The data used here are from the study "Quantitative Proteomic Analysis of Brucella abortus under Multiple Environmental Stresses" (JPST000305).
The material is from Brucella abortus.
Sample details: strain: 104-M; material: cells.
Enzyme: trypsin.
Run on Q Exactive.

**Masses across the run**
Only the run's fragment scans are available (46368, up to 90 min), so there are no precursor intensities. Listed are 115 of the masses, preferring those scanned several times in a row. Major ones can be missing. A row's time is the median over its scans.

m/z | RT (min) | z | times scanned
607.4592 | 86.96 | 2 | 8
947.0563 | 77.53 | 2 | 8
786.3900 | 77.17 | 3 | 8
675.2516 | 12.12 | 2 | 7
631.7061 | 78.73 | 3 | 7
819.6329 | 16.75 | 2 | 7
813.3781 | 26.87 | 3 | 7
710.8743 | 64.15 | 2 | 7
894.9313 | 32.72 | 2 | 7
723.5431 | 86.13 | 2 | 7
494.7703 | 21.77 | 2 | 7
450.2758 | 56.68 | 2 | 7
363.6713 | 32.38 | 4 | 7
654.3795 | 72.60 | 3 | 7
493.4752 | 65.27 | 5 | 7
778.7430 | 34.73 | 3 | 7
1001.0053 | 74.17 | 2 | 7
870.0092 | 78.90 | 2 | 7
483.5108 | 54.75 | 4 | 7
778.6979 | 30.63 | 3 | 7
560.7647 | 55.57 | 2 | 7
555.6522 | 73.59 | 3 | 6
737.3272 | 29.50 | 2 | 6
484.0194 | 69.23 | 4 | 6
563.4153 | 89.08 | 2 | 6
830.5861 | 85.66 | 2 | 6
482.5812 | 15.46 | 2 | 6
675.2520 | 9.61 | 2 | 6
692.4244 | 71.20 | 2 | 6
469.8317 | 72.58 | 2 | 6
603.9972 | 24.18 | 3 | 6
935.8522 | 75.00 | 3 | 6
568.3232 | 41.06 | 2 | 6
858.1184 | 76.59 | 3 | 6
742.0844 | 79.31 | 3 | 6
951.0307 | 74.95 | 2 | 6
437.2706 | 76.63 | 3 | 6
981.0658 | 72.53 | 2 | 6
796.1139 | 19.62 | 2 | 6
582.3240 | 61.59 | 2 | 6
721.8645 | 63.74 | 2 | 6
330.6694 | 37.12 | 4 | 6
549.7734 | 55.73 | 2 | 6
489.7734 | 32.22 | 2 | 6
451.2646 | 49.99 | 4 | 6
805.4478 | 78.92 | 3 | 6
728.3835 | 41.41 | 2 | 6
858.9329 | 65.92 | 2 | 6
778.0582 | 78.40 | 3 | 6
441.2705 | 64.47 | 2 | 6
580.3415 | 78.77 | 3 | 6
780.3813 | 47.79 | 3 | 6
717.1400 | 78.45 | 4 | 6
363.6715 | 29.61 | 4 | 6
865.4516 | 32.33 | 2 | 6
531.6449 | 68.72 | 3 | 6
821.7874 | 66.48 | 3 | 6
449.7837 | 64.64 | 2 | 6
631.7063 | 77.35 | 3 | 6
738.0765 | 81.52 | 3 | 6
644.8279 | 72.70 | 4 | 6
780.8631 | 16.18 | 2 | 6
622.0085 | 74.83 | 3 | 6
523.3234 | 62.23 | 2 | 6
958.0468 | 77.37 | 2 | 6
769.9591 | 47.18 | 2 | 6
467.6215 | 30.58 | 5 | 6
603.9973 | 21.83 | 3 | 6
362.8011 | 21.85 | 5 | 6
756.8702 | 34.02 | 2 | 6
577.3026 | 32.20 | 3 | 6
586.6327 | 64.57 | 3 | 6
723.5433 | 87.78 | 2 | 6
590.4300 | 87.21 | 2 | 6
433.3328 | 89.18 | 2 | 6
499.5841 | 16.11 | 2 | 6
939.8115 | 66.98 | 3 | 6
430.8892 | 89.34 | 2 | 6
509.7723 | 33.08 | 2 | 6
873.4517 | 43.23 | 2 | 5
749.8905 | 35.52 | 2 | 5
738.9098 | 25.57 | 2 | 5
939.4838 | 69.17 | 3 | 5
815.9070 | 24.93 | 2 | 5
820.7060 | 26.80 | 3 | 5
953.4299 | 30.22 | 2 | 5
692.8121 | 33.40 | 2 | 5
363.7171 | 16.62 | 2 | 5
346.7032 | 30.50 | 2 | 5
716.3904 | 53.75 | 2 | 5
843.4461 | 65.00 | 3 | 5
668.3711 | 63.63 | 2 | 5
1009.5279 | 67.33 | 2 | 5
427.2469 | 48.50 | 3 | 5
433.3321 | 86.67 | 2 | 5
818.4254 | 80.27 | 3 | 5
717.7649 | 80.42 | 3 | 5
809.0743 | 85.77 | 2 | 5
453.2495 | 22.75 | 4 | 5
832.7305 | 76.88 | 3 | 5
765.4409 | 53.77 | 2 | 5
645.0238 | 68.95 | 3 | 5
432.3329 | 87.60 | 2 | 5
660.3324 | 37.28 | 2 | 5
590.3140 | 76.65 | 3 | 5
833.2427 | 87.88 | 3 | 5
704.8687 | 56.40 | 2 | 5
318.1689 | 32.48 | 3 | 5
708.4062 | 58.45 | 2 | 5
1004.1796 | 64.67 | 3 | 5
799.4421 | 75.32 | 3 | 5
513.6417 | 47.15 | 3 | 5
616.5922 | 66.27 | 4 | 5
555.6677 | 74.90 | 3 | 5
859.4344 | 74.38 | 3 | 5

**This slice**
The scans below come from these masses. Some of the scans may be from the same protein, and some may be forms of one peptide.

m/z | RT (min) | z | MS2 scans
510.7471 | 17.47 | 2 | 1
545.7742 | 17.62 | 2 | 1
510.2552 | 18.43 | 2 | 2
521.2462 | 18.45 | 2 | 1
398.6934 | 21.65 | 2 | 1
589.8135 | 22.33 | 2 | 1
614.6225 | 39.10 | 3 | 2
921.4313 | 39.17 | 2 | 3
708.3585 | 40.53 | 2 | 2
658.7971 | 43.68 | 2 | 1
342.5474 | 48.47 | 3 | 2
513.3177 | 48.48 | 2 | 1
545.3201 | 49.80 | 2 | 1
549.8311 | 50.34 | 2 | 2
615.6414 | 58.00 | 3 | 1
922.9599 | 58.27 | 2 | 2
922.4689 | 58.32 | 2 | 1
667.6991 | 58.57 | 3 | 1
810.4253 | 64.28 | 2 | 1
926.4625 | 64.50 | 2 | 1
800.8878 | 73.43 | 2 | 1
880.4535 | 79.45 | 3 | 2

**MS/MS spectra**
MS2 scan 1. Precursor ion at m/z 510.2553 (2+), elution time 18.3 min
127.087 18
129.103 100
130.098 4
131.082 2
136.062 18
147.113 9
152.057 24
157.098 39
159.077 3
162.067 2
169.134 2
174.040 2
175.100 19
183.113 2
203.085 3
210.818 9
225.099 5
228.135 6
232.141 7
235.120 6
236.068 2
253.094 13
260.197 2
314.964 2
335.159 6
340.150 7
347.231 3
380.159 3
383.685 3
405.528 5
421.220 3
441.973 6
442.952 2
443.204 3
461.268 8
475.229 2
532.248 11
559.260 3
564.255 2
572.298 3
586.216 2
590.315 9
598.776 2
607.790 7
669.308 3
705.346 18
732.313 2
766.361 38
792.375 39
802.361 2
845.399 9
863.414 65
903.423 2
Interpretation: GVASDENSLK 0.99
Source protein: Phosphoglycerate kinase (pgk, Q9L560)
Interpreted peaks:
127.087 18 none
129.103 100 a2
130.098 4 none
131.082 2 int(AS-CO)
136.062 18 none
147.113 9 y1
152.057 24 none
157.098 39 b2
159.077 3 int(AS)
162.067 2 none
169.134 2 none
174.040 2 none
175.100 19 none
183.113 2 none
203.085 3 none
210.818 9 none
225.099 5 none
228.135 6 b3
232.141 7 none
235.120 6 none
236.068 2 none
253.094 13 none
260.197 2 y2
314.964 2 none
335.159 6 none
340.150 7 none
347.231 3 y3
380.159 3 none
383.685 3 none
405.528 5 none
421.220 3 none
441.973 6 none
442.952 2 none
443.204 3 none
461.268 8 y4
475.229 2 none
532.248 11 none
559.260 3 none
564.255 2 none
572.298 3 none
586.216 2 none
590.315 9 y5
598.776 2 none
607.790 7 none
669.308 3 none
705.346 18 y6
732.313 2 none
766.361 38 none
792.375 39 y7
802.361 2 none
845.399 9 y8-H2O
863.414 65 y8
903.423 2 none

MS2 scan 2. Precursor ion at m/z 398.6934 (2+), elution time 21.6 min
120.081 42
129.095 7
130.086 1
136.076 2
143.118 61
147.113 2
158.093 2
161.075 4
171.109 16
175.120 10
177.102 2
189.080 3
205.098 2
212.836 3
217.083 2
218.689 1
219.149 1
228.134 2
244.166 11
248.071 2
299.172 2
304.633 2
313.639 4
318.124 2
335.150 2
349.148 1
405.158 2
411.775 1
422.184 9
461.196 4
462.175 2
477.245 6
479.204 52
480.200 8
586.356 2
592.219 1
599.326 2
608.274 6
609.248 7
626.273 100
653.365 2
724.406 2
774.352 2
Interpretation: AVFGSC[+57.0215]R 0.99
Source protein: O-succinylhomoserine sulfhydrylase (metZ, Q57F53)
Interpreted peaks:
120.081 42 imm(F)
129.095 7 none
130.086 1 none
136.076 2 none
143.118 61 a2
147.113 2 none
158.093 2 y1-NH3
161.075 4 none
171.109 16 none
175.120 10 y1
177.102 2 int(FG-CO)
189.080 3 none
205.098 2 int(FG)
212.836 3 none
217.083 2 none
218.689 1 none
219.149 1 none
228.134 2 none
244.166 11 none
248.071 2 int(SC[+57.0215])
299.172 2 none
304.633 2 y5-H2O²⁺
313.639 4 y5²⁺
318.124 2 y2-NH3
335.150 2 y2
349.148 1 none
405.158 2 y3-NH3
411.775 1 none
422.184 9 y3
461.196 4 y4-H2O
462.175 2 y4-NH3
477.245 6 none
479.204 52 y4
480.200 8 none
586.356 2 none
592.219 1 none
599.326 2 none
608.274 6 none
609.248 7 y5-NH3
626.273 100 y5
653.365 2 none
724.406 2 none
774.352 2 none

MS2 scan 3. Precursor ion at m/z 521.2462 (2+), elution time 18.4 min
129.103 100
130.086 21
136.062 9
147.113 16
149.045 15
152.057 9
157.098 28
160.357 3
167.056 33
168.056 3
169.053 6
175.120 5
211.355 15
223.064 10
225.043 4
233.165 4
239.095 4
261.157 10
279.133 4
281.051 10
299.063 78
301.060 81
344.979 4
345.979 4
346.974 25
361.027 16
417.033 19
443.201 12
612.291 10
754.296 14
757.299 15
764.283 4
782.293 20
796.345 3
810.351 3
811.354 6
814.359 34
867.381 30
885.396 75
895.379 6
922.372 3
Compared with scan 1, this peptide measures about 21.98 Da heavier. The peaks in common include that scan's b2 and y1. Shifted by that mass: scan 1's y7 to 814.36, y8 to 885.40.
Interpretation: GVASDENSLK with a sodium ion in place of a proton (+21.982 Da); the site is not settled 0.90
Source protein: Phosphoglycerate kinase (pgk, Q9L560)
Interpreted peaks:
129.103 100 a2
130.086 21 y1-NH3
136.062 9 none
147.113 16 y1
149.045 15 none
152.057 9 none
157.098 28 b2
160.357 3 none
167.056 33 none
168.056 3 none
169.053 6 none
175.120 5 none
211.355 15 none
223.064 10 none
225.043 4 none
233.165 4 none
239.095 4 none
261.157 10 none
279.133 4 none
281.051 10 none
299.063 78 none
301.060 81 none
344.979 4 none
345.979 4 none
346.974 25 none
361.027 16 none
417.033 19 none
443.201 12 y8²⁺
612.291 10 none
754.296 14 a8
757.299 15 none
764.283 4 b8-H2O
782.293 20 b8
796.345 3 y7-H2O
810.351 3 none
811.354 6 none
814.359 34 y7
867.381 30 y8-H2O
885.396 75 y8
895.379 6 b9
922.372 3 none

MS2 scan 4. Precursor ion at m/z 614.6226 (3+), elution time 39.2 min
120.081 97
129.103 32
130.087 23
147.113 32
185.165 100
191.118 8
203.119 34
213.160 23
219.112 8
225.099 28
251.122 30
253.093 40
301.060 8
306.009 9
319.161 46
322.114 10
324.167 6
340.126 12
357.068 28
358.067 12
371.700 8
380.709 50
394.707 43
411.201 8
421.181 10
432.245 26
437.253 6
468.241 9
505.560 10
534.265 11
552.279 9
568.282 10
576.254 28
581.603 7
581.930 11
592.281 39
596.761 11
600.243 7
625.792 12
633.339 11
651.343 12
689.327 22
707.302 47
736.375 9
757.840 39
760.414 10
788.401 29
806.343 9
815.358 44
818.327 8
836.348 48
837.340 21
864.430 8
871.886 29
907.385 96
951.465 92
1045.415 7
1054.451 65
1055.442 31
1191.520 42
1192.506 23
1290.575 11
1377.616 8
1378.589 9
Interpretation: VLDHSVHFAEDC[+57.0215]IGDK 0.99
Source protein: Phosphoglycerate kinase (pgk, Q9L560)
Interpreted peaks:
120.081 97 imm(F)
129.103 32 y1-H2O
130.087 23 y1-NH3
147.113 32 y1
185.165 100 a2
191.118 8 int(FA-CO)
203.119 34 none
213.160 23 b2
219.112 8 int(FA)
225.099 28 int(HS)
251.122 30 none
253.093 40 int(DH)
301.060 8 none
306.009 9 none
319.161 46 y3
322.114 10 int(DHS-H2O)
324.167 6 int(HSV)
340.126 12 int(DHS)
357.068 28 none
358.067 12 none
371.700 8 none
380.709 50 none
394.707 43 b7²⁺
411.201 8 none
421.181 10 none
432.245 26 y4
437.253 6 none
468.241 9 b8²⁺
505.560 10 y13³⁺
534.265 11 b5-H2O
552.279 9 b5
568.282 10 b10²⁺
576.254 28 none
581.603 7 y15³⁺
581.930 11 none
592.281 39 y5
596.761 11 none
600.243 7 none
625.792 12 b11²⁺
633.339 11 b6-H2O
651.343 12 b6
689.327 22 none
707.302 47 y6
736.375 9 none
757.840 39 y13²⁺
760.414 10 a7
788.401 29 b7
806.343 9 y14-H2O²⁺
815.358 44 y14²⁺
818.327 8 y7-H2O
836.348 48 y7
837.340 21 none
864.430 8 none
871.886 29 y15²⁺
907.385 96 y8
951.465 92 none
1045.415 7 none
1054.451 65 y9
1055.442 31 none
1191.520 42 y10
1192.506 23 none
1290.575 11 y11
1377.616 8 y12
1378.589 9 none

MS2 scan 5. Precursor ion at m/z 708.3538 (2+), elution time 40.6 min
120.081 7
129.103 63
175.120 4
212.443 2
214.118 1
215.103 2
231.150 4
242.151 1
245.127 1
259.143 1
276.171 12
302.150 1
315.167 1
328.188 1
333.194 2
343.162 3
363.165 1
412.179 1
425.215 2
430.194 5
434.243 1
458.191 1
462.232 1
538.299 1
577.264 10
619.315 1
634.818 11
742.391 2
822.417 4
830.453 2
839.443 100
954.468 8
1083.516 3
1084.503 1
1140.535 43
Interpretation: FKGEDPGFIYSR 0.99
Source protein: O-succinylhomoserine sulfhydrylase (metZ, Q57F53)
Interpreted peaks:
120.081 7 imm(F)
129.103 63 none
175.120 4 y1
212.443 2 none
214.118 1 none
215.103 2 none
231.150 4 none
242.151 1 none
245.127 1 y2-NH3
259.143 1 b2-NH3
276.171 12 b2
302.150 1 int(PGF)
315.167 1 int(KGE)
328.188 1 none
333.194 2 b3
343.162 3 none
363.165 1 none
412.179 1 none
425.215 2 y3
430.194 5 int(KGED)
434.243 1 a4
458.191 1 none
462.232 1 b4
538.299 1 y4
577.264 10 b5
619.315 1 none
634.818 11 y11²⁺
742.391 2 y6
822.417 4 y7-NH3
830.453 2 none
839.443 100 y7
954.468 8 y8
1083.516 3 y9
1084.503 1 none
1140.535 43 y10

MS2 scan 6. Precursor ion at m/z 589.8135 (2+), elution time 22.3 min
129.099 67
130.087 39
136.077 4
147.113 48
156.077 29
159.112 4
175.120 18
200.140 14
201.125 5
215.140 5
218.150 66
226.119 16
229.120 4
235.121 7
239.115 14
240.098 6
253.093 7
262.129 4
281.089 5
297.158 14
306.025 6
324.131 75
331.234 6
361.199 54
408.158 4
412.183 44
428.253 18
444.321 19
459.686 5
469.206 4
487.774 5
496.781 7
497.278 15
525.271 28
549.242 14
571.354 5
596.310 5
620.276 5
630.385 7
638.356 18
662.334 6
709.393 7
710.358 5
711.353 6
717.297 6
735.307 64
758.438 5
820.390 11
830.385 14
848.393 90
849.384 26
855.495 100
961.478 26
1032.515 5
Interpretation: ADHPQADIIAK 0.99
Source protein: O-succinylhomoserine sulfhydrylase (metZ, Q57F53)
Interpreted peaks:
129.099 67 none
130.087 39 y1-NH3
136.077 4 none
147.113 48 y1
156.077 29 none
159.112 4 none
175.120 18 none
200.140 14 y2-H2O
201.125 5 y2-NH3
215.140 5 none
218.150 66 y2
226.119 16 int(PQ)
229.120 4 int(DI)
235.121 7 int(HP)
239.115 14 none
240.098 6 none
253.093 7 int(DH)
262.129 4 none
281.089 5 none
297.158 14 int(PQA)
306.025 6 none
324.131 75 b3
331.234 6 y3
361.199 54 none
408.158 4 none
412.183 44 int(PQAD)
428.253 18 y8²⁺
444.321 19 y4
459.686 5 none
469.206 4 none
487.774 5 y9-H2O²⁺
496.781 7 y9²⁺
497.278 15 none
525.271 28 int(PQADI)
549.242 14 b5
571.354 5 none
596.310 5 none
620.276 5 b6
630.385 7 y6
638.356 18 int(PQADII)
662.334 6 none
709.393 7 none
710.358 5 none
711.353 6 none
717.297 6 b7-H2O
735.307 64 b7
758.438 5 y7
820.390 11 none
830.385 14 b8-H2O
848.393 90 b8
849.384 26 none
855.495 100 y8
961.478 26 b9
1032.515 5 b10

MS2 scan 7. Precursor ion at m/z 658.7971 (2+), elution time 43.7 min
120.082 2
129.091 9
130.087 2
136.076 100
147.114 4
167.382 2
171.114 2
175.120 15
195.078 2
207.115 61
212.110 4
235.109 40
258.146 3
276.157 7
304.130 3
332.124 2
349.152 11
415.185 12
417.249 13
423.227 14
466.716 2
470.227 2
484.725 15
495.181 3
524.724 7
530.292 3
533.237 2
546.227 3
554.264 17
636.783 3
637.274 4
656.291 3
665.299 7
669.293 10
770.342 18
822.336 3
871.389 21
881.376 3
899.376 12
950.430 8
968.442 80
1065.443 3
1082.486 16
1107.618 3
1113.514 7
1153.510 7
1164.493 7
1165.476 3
Interpretation: YANPTTDMFEK 0.99
Source protein: O-succinylhomoserine sulfhydrylase (metZ, Q57F53)
Interpreted peaks:
120.082 2 imm(F)
129.091 9 none
130.087 2 y1-NH3
136.076 100 imm(Y)
147.114 4 y1
167.382 2 none
171.114 2 none
175.120 15 none
195.078 2 none
207.115 61 a2
212.110 4 none
235.109 40 b2
258.146 3 y2-H2O
276.157 7 y2
304.130 3 none
332.124 2 b3-NH3
349.152 11 b3
415.185 12 int(PTTD)
417.249 13 none
423.227 14 y3
466.716 2 none
470.227 2 none
484.725 15 y8²⁺
495.181 3 none
524.724 7 none
530.292 3 none
533.237 2 y9-NH3²⁺
546.227 3 int(PTTDM)
554.264 17 y4
636.783 3 none
637.274 4 none
656.291 3 none
665.299 7 none
669.293 10 y5
770.342 18 y6
822.336 3 none
871.389 21 y7
881.376 3 none
899.376 12 none
950.430 8 y8-H2O
968.442 80 y8
1065.443 3 none
1082.486 16 y9
1107.618 3 none
1113.514 7 none
1153.510 7 none
1164.493 7 none
1165.476 3 none

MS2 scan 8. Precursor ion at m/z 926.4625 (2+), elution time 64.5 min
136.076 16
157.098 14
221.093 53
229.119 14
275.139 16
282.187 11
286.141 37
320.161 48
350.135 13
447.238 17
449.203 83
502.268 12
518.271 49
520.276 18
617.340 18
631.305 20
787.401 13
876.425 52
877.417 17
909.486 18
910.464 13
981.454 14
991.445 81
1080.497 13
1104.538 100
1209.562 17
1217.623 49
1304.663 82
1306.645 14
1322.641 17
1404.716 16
Interpretation: YGVEVSIIDGSDVANWK 0.99
Source protein: O-succinylhomoserine sulfhydrylase (metZ, Q57F53)
Interpreted peaks:
136.076 16 imm(Y)
157.098 14 int(GV)
221.093 53 b2
229.119 14 int(VE)
275.139 16 none
282.187 11 none
286.141 37 int(GVE)
320.161 48 b3
350.135 13 none
447.238 17 y3
449.203 83 b4
502.268 12 none
518.271 49 y4
520.276 18 none
617.340 18 y5
631.305 20 none
787.401 13 none
876.425 52 y8
877.417 17 none
909.486 18 none
910.464 13 none
981.454 14 none
991.445 81 y9
1080.497 13 none
1104.538 100 y10
1209.562 17 none
1217.623 49 y11
1304.663 82 y12
1306.645 14 none
1322.641 17 none
1404.716 16 none

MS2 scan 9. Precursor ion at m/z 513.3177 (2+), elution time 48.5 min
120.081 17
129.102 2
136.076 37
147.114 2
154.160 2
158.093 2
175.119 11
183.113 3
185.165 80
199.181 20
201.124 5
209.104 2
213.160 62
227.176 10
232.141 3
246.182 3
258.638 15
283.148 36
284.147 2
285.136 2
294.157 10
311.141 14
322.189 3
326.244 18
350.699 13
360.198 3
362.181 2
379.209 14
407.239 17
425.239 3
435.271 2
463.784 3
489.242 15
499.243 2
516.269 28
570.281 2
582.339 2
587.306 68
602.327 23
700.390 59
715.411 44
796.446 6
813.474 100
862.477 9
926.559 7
Interpretation: VILLAHFGR 0.99
Source protein: Phosphoglycerate kinase (pgk, Q9L560)
Interpreted peaks:
120.081 17 imm(F)
129.102 2 none
136.076 37 none
147.114 2 none
154.160 2 none
158.093 2 y1-NH3
175.119 11 y1
183.113 3 none
185.165 80 a2
199.181 20 int(IL-CO)
201.124 5 none
209.104 2 int(AH)
213.160 62 b2
227.176 10 int(IL)
232.141 3 y2
246.182 3 none
258.638 15 y4²⁺
283.148 36 none
284.147 2 none
285.136 2 int(HF)
294.157 10 y5²⁺
311.141 14 none
322.189 3 int(LAH)
326.244 18 b3
350.699 13 y6²⁺
360.198 3 none
362.181 2 y3-NH3
379.209 14 y3
407.239 17 y7²⁺
425.239 3 none
435.271 2 int(LLAH)
463.784 3 y8²⁺
489.242 15 none
499.243 2 y4-NH3
516.269 28 y4
570.281 2 y5-NH3
582.339 2 none
587.306 68 y5
602.327 23 none
700.390 59 y6
715.411 44 none
796.446 6 y7-NH3
813.474 100 y7
862.477 9 none
926.559 7 y8

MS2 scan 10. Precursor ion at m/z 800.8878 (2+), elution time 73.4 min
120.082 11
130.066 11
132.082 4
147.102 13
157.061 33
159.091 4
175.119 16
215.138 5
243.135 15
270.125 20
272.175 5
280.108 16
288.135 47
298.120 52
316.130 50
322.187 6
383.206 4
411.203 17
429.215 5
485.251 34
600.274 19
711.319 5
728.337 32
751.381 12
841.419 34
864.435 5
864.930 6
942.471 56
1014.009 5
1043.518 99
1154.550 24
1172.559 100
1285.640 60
Interpretation: EWIETTLQDYFR 0.99
Source protein: O-succinylhomoserine sulfhydrylase (metZ, Q57F53)
Interpreted peaks:
120.082 11 imm(F)
130.066 11 none
132.082 4 none
147.102 13 none
157.061 33 none
159.091 4 imm(W)
175.119 16 y1
215.138 5 int(TL)
243.135 15 int(IE)
270.125 20 none
272.175 5 none
280.108 16 none
288.135 47 a2
298.120 52 b2-H2O
316.130 50 b2
322.187 6 y2
383.206 4 none
411.203 17 b3-H2O
429.215 5 b3
485.251 34 y3
600.274 19 y4
711.319 5 y5-NH3
728.337 32 y5
751.381 12 none
841.419 34 y6
864.435 5 none
864.930 6 none
942.471 56 y7
1014.009 5 none
1043.518 99 y8
1154.550 24 y9-H2O
1172.559 100 y9
1285.640 60 y10

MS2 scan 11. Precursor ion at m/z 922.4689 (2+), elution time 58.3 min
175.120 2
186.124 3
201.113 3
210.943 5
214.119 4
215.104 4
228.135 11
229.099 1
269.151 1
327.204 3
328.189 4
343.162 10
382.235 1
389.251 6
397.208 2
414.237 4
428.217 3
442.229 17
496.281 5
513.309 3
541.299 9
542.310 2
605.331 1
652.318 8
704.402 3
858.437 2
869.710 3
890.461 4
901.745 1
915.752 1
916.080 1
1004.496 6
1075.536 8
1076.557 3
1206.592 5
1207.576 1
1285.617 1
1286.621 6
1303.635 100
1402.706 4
Interpretation: VDLNVPMANGEVTDLTR 0.99
Source protein: Phosphoglycerate kinase (pgk, Q9L560)
Interpreted peaks:
175.120 2 y1
186.124 3 int(NV-CO)
201.113 3 none
210.943 5 none
214.119 4 int(NV)
215.104 4 b2
228.135 11 int(LN)
229.099 1 int(PM)
269.151 1 none
327.204 3 int(LNV)
328.189 4 b3
343.162 10 int(DLN)
382.235 1 none
389.251 6 y3
397.208 2 none
414.237 4 a4
428.217 3 none
442.229 17 b4
496.281 5 none
513.309 3 none
541.299 9 b5
542.310 2 none
605.331 1 y5
652.318 8 y12²⁺
704.402 3 y6
858.437 2 none
869.710 3 none
890.461 4 y8
901.745 1 none
915.752 1 none
916.080 1 none
1004.496 6 y9
1075.536 8 y10
1076.557 3 none
1206.592 5 y11
1207.576 1 none
1285.617 1 y12-H2O
1286.621 6 y12-NH3
1303.635 100 y12
1402.706 4 y13

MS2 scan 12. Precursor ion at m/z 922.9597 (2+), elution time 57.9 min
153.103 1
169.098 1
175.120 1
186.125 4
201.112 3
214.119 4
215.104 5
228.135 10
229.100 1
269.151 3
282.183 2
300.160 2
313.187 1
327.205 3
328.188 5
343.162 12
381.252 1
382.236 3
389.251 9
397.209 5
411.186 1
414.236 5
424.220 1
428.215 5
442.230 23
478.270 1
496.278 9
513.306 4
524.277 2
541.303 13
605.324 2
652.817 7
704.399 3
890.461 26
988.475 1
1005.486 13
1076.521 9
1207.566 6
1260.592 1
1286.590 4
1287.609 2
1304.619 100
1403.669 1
Relative to scan 11, the neutral mass is about 0.98 Da heavier. The peaks in common include that scan's b3, b4, b5, y1, y3, y5, y6 and y8. Shifted by that mass, divided by the ion's charge: scan 11's y9 to 1005.49, y10 to 1076.52, y11 to 1207.57, y12 to 1304.62, y12²⁺ to 652.82.
Interpretation: VDLNVPMAN[+0.9840]GEVTDLTR 0.99
Source protein: Phosphoglycerate kinase (pgk, Q9L560)
Interpreted peaks:
153.103 1 none
169.098 1 none
175.120 1 y1
186.125 4 int(NV-CO)
201.112 3 none
214.119 4 int(NV)
215.104 5 b2
228.135 10 int(LN)
229.100 1 int(PM)
269.151 3 none
282.183 2 none
300.160 2 none
313.187 1 none
327.205 3 int(LNV)
328.188 5 b3
343.162 12 int(DLN)
381.252 1 none
382.236 3 none
389.251 9 y3
397.209 5 none
411.186 1 none
414.236 5 a4
424.220 1 b4-H2O
428.215 5 none
442.230 23 b4
478.270 1 none
496.278 9 none
513.306 4 a5
524.277 2 b5-NH3
541.303 13 b5
605.324 2 y5
652.817 7 y12²⁺
704.399 3 y6
890.461 26 y8
988.475 1 y9-NH3
1005.486 13 y9
1076.521 9 y10
1207.566 6 y11
1260.592 1 none
1286.590 4 y12-H2O
1287.609 2 y12-NH3
1304.619 100 y12
1403.669 1 y13

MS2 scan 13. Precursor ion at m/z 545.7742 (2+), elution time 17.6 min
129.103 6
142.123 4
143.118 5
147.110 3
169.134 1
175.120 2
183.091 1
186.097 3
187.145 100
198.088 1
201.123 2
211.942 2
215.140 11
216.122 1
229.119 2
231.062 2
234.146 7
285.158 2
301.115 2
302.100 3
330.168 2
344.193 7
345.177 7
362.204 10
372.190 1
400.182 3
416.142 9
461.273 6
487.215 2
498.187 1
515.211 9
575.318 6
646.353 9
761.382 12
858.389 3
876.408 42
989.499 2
Interpretation: TLDDANVQSK 0.99
Source protein: Phosphoglycerate kinase (pgk, Q9L560)
Interpreted peaks:
129.103 6 y1-H2O
142.123 4 none
143.118 5 none
147.110 3 none
169.134 1 none
175.120 2 none
183.091 1 none
186.097 3 none
187.145 100 a2
198.088 1 none
201.123 2 int(LD-CO)
211.942 2 none
215.140 11 b2
216.122 1 none
229.119 2 int(LD)
231.062 2 int(DD)
234.146 7 y2
285.158 2 int(ANV)
301.115 2 int(DAN)
302.100 3 int(DDA)
330.168 2 b3
344.193 7 y3-H2O
345.177 7 y3-NH3
362.204 10 y3
372.190 1 y7-H2O²⁺
400.182 3 int(DANV)
416.142 9 int(DDAN)
461.273 6 y4
487.215 2 none
498.187 1 none
515.211 9 none
575.318 6 y5
646.353 9 y6
761.382 12 y7
858.389 3 none
876.408 42 y8
989.499 2 y9

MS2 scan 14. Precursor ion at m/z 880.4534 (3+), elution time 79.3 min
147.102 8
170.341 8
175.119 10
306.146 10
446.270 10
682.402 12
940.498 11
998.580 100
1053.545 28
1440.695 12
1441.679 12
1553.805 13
Interpretation: ATASGMAAVAAAILC[+57.0215]QVQAGDHVISAR 0.90
Source protein: O-succinylhomoserine sulfhydrylase (metZ, Q57F53)
Interpreted peaks:
147.102 8 none
170.341 8 none
175.119 10 y1
306.146 10 none
446.270 10 y4
682.402 12 y6
940.498 11 y18²⁺
998.580 100 none
1053.545 28 y10
1440.695 12 y13
1441.679 12 none
1553.805 13 y14

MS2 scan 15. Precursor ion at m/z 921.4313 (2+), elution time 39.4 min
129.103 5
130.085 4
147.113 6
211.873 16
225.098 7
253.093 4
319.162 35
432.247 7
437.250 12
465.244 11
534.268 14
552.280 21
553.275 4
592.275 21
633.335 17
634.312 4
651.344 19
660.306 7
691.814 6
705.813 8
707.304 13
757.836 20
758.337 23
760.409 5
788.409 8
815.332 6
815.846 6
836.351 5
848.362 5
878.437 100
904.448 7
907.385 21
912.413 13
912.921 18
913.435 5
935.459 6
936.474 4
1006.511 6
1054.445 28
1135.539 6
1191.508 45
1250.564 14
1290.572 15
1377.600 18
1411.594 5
The same neutral mass as scan 4, in a different charge state and at about the same time. Shared peaks include scan 4's y6, y7, y8, y9, y10, y11, y12 and y13²⁺.
Interpretation: VLDHSVHFAEDC[+57.0215]IGDK 0.99
Source protein: Phosphoglycerate kinase (pgk, Q9L560)
Interpreted peaks:
129.103 5 y1-H2O
130.085 4 y1-NH3
147.113 6 y1
211.873 16 none
225.098 7 int(HS)
253.093 4 int(DH)
319.162 35 y3
432.247 7 y4
437.250 12 a4
465.244 11 b4
534.268 14 b5-H2O
552.280 21 b5
553.275 4 none
592.275 21 y5
633.335 17 b6-H2O
634.312 4 none
651.344 19 b6
660.306 7 none
691.814 6 none
705.813 8 b12²⁺
707.304 13 y6
757.836 20 y13²⁺
758.337 23 y13²⁺+i
760.409 5 a7
788.409 8 b7
815.332 6 none
815.846 6 none
836.351 5 y7
848.362 5 b15²⁺
878.437 100 none
904.448 7 none
907.385 21 y8
912.413 13 prec-H2O²⁺
912.921 18 prec-NH3²⁺
913.435 5 none
935.459 6 b8
936.474 4 none
1006.511 6 b9
1054.445 28 y9
1135.539 6 b10
1191.508 45 y10
1250.564 14 b11
1290.572 15 y11
1377.600 18 y12
1411.594 5 none

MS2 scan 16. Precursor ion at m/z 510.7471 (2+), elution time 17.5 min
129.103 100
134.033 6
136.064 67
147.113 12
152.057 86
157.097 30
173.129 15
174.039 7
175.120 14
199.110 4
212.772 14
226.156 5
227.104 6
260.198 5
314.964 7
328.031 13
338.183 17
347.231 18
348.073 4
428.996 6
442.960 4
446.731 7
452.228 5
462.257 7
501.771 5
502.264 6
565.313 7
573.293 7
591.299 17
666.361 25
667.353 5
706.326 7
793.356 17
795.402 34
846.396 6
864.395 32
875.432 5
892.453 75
Compared with scan 1, this peptide measures about 0.98 Da heavier. Recurring here: that scan's b2, y1, y2 and y3. Moved by the same mass: scan 1's y4 to 462.26, y5 to 591.30, y6 to 706.33, y7 to 793.36, y8 to 864.40.
Interpretation: GVASDEN[+0.9840]SLK 0.99
Source protein: Phosphoglycerate kinase (pgk, Q9L560)
Interpreted peaks:
129.103 100 a2
134.033 6 none
136.064 67 none
147.113 12 y1
152.057 86 none
157.097 30 b2
173.129 15 none
174.039 7 none
175.120 14 none
199.110 4 none
212.772 14 none
226.156 5 none
227.104 6 none
260.198 5 y2
314.964 7 none
328.031 13 none
338.183 17 none
347.231 18 y3
348.073 4 none
428.996 6 none
442.960 4 none
446.731 7 none
452.228 5 none
462.257 7 y4
501.771 5 none
502.264 6 none
565.313 7 none
573.293 7 y5-H2O
591.299 17 y5
666.361 25 none
667.353 5 none
706.326 7 y6
793.356 17 y7
795.402 34 none
846.396 6 none
864.395 32 y8
875.432 5 none
892.453 75 none

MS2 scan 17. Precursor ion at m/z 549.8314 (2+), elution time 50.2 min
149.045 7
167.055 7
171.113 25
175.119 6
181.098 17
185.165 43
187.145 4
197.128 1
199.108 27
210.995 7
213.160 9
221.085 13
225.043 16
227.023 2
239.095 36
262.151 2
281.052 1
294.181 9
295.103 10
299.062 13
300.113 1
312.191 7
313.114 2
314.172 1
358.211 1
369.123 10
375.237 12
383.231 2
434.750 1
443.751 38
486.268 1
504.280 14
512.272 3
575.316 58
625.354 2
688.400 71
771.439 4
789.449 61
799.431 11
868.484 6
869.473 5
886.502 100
Interpretation: IVPTIAELSR 0.99
Source protein: Phosphoglycerate kinase (pgk, Q9L560)
Interpreted peaks:
149.045 7 none
167.055 7 none
171.113 25 int(PT-CO)
175.119 6 y1
181.098 17 int(PT-H2O)
185.165 43 a2
187.145 4 none
197.128 1 int(VP)
199.108 27 int(PT)
210.995 7 none
213.160 9 b2
221.085 13 none
225.043 16 none
227.023 2 none
239.095 36 none
262.151 2 y2
281.052 1 none
294.181 9 int(PTI-H2O)
295.103 10 none
299.062 13 none
300.113 1 none
312.191 7 int(PTI)
313.114 2 none
314.172 1 int(IAE)
358.211 1 y3-NH3
369.123 10 none
375.237 12 y3
383.231 2 int(PTIA)
434.750 1 y8-H2O²⁺
443.751 38 y8²⁺
486.268 1 y4-H2O
504.280 14 y4
512.272 3 int(PTIAE)
575.316 58 y5
625.354 2 int(PTIAEL)
688.400 71 y6
771.439 4 y7-H2O
789.449 61 y7
799.431 11 none
868.484 6 y8-H2O
869.473 5 y8-NH3
886.502 100 y8

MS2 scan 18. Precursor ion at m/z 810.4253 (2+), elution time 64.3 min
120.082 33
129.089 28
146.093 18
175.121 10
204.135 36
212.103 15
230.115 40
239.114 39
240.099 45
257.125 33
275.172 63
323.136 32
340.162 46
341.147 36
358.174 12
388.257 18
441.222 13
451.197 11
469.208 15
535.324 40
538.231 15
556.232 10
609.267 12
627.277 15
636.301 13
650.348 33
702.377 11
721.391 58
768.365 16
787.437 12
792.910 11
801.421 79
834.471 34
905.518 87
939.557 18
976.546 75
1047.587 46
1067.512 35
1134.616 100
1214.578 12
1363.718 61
Interpretation: QQTQSAAAIADFLAGK 0.99
Source protein: O-succinylhomoserine sulfhydrylase (metZ, Q57F53)
Interpreted peaks:
120.082 33 imm(F)
129.089 28 none
146.093 18 none
175.121 10 none
204.135 36 y2
212.103 15 int(QT-H2O)
230.115 40 int(QT)
239.114 39 b2-H2O
240.099 45 b2-NH3
257.125 33 b2
275.172 63 y3
323.136 32 none
340.162 46 b3-H2O
341.147 36 b3-NH3
358.174 12 b3
388.257 18 y4
441.222 13 none
451.197 11 none
469.208 15 b4-NH3
535.324 40 y5
538.231 15 none
556.232 10 b5-NH3
609.267 12 none
627.277 15 b6-NH3
636.301 13 none
650.348 33 y6
702.377 11 none
721.391 58 y7
768.365 16 b8-H2O
787.437 12 none
792.910 11 none
801.421 79 prec-H2O²⁺
834.471 34 y8
905.518 87 y9
939.557 18 none
976.546 75 y10
1047.587 46 y11
1067.512 35 b11-H2O
1134.616 100 y12
1214.578 12 b12-H2O
1363.718 61 y14

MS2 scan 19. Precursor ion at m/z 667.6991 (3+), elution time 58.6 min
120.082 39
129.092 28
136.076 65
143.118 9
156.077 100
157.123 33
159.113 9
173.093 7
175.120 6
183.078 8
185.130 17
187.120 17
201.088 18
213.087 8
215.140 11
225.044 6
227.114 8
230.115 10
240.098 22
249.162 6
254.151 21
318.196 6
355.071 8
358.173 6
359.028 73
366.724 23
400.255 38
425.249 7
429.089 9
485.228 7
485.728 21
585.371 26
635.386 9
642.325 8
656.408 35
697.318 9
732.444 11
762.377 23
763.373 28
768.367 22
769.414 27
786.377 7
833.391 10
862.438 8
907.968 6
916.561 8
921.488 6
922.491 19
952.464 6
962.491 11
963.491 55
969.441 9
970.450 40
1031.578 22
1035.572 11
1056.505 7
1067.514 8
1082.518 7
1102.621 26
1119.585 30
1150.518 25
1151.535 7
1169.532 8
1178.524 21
Relative to scan 18, the neutral mass is about 381.24 Da heavier. The peaks in common include scan 18's b3. Moved by the same mass: that scan's y2 to 585.37 (y6 here), y3 to 656.41 (y7 here), y5 to 916.56 (y9 here), y6 to 1031.58 (y10 here), y7 to 1102.62 (y11 here).
Interpretation: QQTQSAAAIADFLAGKPGVK 0.90
Source protein: O-succinylhomoserine sulfhydrylase (metZ, Q57F53)
Interpreted peaks:
120.082 39 imm(F)
129.092 28 none
136.076 65 none
143.118 9 none
156.077 100 none
157.123 33 none
159.113 9 none
173.093 7 none
175.120 6 none
183.078 8 none
185.130 17 none
187.120 17 none
201.088 18 none
213.087 8 none
215.140 11 none
225.044 6 none
227.114 8 none
230.115 10 int(SAA)
240.098 22 b2-NH3
249.162 6 none
254.151 21 int(PGV)
318.196 6 none
355.071 8 none
358.173 6 b3
359.028 73 none
366.724 23 none
400.255 38 y4
425.249 7 none
429.089 9 none
485.228 7 none
485.728 21 none
585.371 26 y6
635.386 9 none
642.325 8 none
656.408 35 y7
697.318 9 b7-H2O
732.444 11 none
762.377 23 none
763.373 28 none
768.367 22 b8-H2O
769.414 27 none
786.377 7 b8
833.391 10 none
862.438 8 none
907.968 6 none
916.561 8 y9
921.488 6 none
922.491 19 none
952.464 6 none
962.491 11 none
963.491 55 none
969.441 9 none
970.450 40 none
1031.578 22 y10
1035.572 11 none
1056.505 7 none
1067.514 8 b11-H2O
1082.518 7 none
1102.621 26 y11
1119.585 30 none
1150.518 25 none
1151.535 7 none
1169.532 8 none
1178.524 21 none

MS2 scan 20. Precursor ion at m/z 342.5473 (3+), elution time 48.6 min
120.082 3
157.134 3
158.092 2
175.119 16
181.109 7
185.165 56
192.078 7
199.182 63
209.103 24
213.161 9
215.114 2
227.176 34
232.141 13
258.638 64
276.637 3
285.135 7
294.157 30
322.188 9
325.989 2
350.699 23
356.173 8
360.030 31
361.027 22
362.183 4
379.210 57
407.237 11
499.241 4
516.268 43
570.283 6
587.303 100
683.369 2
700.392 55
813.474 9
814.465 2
Same neutral mass as scan 9, at another charge and at about the same time. Recurring here: scan 9's y4, y4²⁺, y5, y5²⁺, y6, y6²⁺, y7 and y7²⁺.
Interpretation: VILLAHFGR 0.99
Source protein: Phosphoglycerate kinase (pgk, Q9L560)
Interpreted peaks:
120.082 3 imm(F)
157.134 3 none
158.092 2 y1-NH3
175.119 16 y1
181.109 7 int(AH-CO)
185.165 56 a2
192.078 7 none
199.182 63 int(IL-CO)
209.103 24 int(AH)
213.161 9 b2
215.114 2 y2-NH3
227.176 34 int(IL)
232.141 13 y2
258.638 64 y4²⁺
276.637 3 none
285.135 7 int(HF)
294.157 30 y5²⁺
322.188 9 int(LAH)
325.989 2 none
350.699 23 y6²⁺
356.173 8 int(AHF)
360.030 31 none
361.027 22 none
362.183 4 y3-NH3
379.210 57 y3
407.237 11 y7²⁺
499.241 4 y4-NH3
516.268 43 y4
570.283 6 y5-NH3
587.303 100 y5
683.369 2 y6-NH3
700.392 55 y6
813.474 9 y7
814.465 2 none

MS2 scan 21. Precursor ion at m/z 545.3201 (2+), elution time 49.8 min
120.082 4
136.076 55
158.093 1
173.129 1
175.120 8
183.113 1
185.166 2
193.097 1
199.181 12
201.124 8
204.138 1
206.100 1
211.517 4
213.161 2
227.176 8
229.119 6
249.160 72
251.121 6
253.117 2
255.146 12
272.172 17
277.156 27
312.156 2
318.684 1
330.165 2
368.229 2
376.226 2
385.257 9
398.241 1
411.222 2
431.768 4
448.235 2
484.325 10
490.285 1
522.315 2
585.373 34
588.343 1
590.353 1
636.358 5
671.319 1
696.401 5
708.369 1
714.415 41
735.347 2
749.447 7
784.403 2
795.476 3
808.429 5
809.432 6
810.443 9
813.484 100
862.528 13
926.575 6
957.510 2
Interpretation: YIVETVLPR 0.99
Source protein: O-succinylhomoserine sulfhydrylase (metZ, Q57F53)
Interpreted peaks:
120.082 4 none
136.076 55 imm(Y)
158.093 1 y1-NH3
173.129 1 int(TV-CO)
175.120 8 y1
183.113 1 int(TV-H2O)
185.166 2 int(IV-CO)
193.097 1 none
199.181 12 none
201.124 8 int(TV)
204.138 1 none
206.100 1 none
211.517 4 none
213.161 2 int(IV)
227.176 8 none
229.119 6 int(VE)
249.160 72 a2
251.121 6 none
253.117 2 none
255.146 12 y2-NH3
272.172 17 y2
277.156 27 b2
312.156 2 int(VET-H2O)
318.684 1 none
330.165 2 int(VET)
368.229 2 y3-NH3
376.226 2 b3
385.257 9 y3
398.241 1 y7-H2O²⁺
411.222 2 none
431.768 4 none
448.235 2 none
484.325 10 y4
490.285 1 none
522.315 2 none
585.373 34 y5
588.343 1 none
590.353 1 none
636.358 5 none
671.319 1 none
696.401 5 y6-H2O
708.369 1 none
714.415 41 y6
735.347 2 none
749.447 7 none
784.403 2 none
795.476 3 y7-H2O
808.429 5 none
809.432 6 none
810.443 9 none
813.484 100 y7
862.528 13 none
926.575 6 y8
957.510 2 none

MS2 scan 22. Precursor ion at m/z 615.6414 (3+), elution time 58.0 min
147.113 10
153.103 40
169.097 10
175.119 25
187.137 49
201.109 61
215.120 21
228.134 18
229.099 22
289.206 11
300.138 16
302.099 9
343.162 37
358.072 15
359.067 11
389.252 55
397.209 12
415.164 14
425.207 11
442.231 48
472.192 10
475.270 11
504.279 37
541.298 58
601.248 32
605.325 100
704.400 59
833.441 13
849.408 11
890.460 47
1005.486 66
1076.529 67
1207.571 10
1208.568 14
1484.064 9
Same neutral mass as scan 12, at another charge and at about the same time. The peaks in common include scan 12's y1, y3, y5, y6, y8, y9, y10 and y11.
Interpretation: VDLNVPMAN[+0.9840]GEVTDLTR 0.99
Source protein: Phosphoglycerate kinase (pgk, Q9L560)
Interpreted peaks:
147.113 10 none
153.103 40 none
169.097 10 none
175.119 25 y1
187.137 49 none
201.109 61 none
215.120 21 none
228.134 18 int(LN)
229.099 22 int(PM)
289.206 11 none
300.138 16 int(PMA)
302.099 9 int(N[+0.9840]GE)
343.162 37 int(DLN)
358.072 15 none
359.067 11 none
389.252 55 y3
397.209 12 none
415.164 14 int(PMAN[+0.9840])
425.207 11 b4-NH3
442.231 48 b4
472.192 10 none
475.270 11 none
504.279 37 y4
541.298 58 b5
601.248 32 none
605.325 100 y5
704.400 59 y6
833.441 13 y7
849.408 11 none
890.460 47 y8
1005.486 66 y9
1076.529 67 y10
1207.571 10 y11
1208.568 14 y11+i
1484.064 9 none

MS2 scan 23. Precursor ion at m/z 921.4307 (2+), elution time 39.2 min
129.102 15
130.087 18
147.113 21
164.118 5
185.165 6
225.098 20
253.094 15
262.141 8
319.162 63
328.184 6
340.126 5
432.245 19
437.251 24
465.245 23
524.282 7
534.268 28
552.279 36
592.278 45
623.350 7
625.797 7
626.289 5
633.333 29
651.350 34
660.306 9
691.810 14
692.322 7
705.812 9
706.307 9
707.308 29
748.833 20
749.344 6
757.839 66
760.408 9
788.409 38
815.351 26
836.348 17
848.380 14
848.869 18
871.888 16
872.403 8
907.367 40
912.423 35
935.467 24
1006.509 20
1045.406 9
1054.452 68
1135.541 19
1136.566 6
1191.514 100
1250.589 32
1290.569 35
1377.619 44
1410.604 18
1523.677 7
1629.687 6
The same neutral mass as scan 4, in a different charge state and at about the same time. The peaks in common include that scan's y8, y9, y10, y11, y12, y13²⁺, y14²⁺ and y15²⁺.
Interpretation: VLDHSVHFAEDC[+57.0215]IGDK 0.99
Source protein: Phosphoglycerate kinase (pgk, Q9L560)
Interpreted peaks:
129.102 15 y1-H2O
130.087 18 y1-NH3
147.113 21 y1
164.118 5 none
185.165 6 a2
225.098 20 int(HS)
253.094 15 int(DH)
262.141 8 y2
319.162 63 y3
328.184 6 b3
340.126 5 int(DHS)
432.245 19 y4
437.251 24 a4
465.245 23 b4
524.282 7 a5
534.268 28 b5-H2O
552.279 36 b5
592.278 45 y5
623.350 7 a6
625.797 7 b11²⁺
626.289 5 none
633.333 29 b6-H2O
651.350 34 b6
660.306 9 none
691.810 14 none
692.322 7 none
705.812 9 b12²⁺
706.307 9 b12²⁺+i
707.308 29 y6
748.833 20 y13-H2O²⁺
749.344 6 none
757.839 66 y13²⁺
760.408 9 a7
788.409 38 b7
815.351 26 y14²⁺
836.348 17 y7
848.380 14 b15²⁺
848.869 18 none
871.888 16 y15²⁺
872.403 8 none
907.367 40 y8
912.423 35 prec-H2O²⁺
935.467 24 b8
1006.509 20 b9
1045.406 9 none
1054.452 68 y9
1135.541 19 b10
1136.566 6 none
1191.514 100 y10
1250.589 32 b11
1290.569 35 y11
1377.619 44 y12
1410.604 18 b12
1523.677 7 b13
1629.687 6 y14

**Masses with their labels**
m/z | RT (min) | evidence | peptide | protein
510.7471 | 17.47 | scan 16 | GVASDEN[+0.9840]SLK | pgk
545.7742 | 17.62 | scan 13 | TLDDANVQSK | pgk
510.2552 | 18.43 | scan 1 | GVASDENSLK | pgk
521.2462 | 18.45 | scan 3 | GVASDENSLK plus a sodium ion in place of a proton (+21.982 Da), site not determined | pgk
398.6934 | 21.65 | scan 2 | AVFGSC[+57.0215]R | metZ
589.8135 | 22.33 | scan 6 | ADHPQADIIAK | metZ
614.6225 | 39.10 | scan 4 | VLDHSVHFAEDC[+57.0215]IGDK | pgk
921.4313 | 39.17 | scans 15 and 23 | VLDHSVHFAEDC[+57.0215]IGDK | pgk
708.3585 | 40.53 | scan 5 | FKGEDPGFIYSR | metZ
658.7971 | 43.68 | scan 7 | YANPTTDMFEK | metZ
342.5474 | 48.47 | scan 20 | VILLAHFGR | pgk
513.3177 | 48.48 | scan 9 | VILLAHFGR | pgk
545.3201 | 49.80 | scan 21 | YIVETVLPR | metZ
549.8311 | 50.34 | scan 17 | IVPTIAELSR | pgk
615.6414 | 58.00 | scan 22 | VDLNVPMAN[+0.9840]GEVTDLTR | pgk
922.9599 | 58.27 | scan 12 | VDLNVPMAN[+0.9840]GEVTDLTR | pgk
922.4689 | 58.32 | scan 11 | VDLNVPMANGEVTDLTR | pgk
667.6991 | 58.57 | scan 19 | QQTQSAAAIADFLAGKPGVK | metZ
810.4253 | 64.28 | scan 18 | QQTQSAAAIADFLAGK | metZ
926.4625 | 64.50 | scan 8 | YGVEVSIIDGSDVANWK | metZ
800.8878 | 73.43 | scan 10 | EWIETTLQDYFR | metZ
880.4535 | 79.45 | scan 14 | ATASGMAAVAAAILC[+57.0215]QVQAGDHVISAR | metZ

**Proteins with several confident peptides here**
- Scans 1, 3, 4, 9, 11, 12, 13, 15, 16, 17, 20, 22 and 23: 6 peptides of Phosphoglycerate kinase (pgk, Q9L560). These scans cover residues 5-14, 20-36, 40-49, 54-62, 65-74 and 83-98 of its 396 residues.
- Scans 2, 5, 6, 7, 8, 10, 14, 18, 19 and 21: 10 peptides of O-succinylhomoserine sulfhydrylase (metZ, Q57F53). These scans cover residues 50-72, 85-144, 229-240, 267-286 and 294-304 of its 398 residues.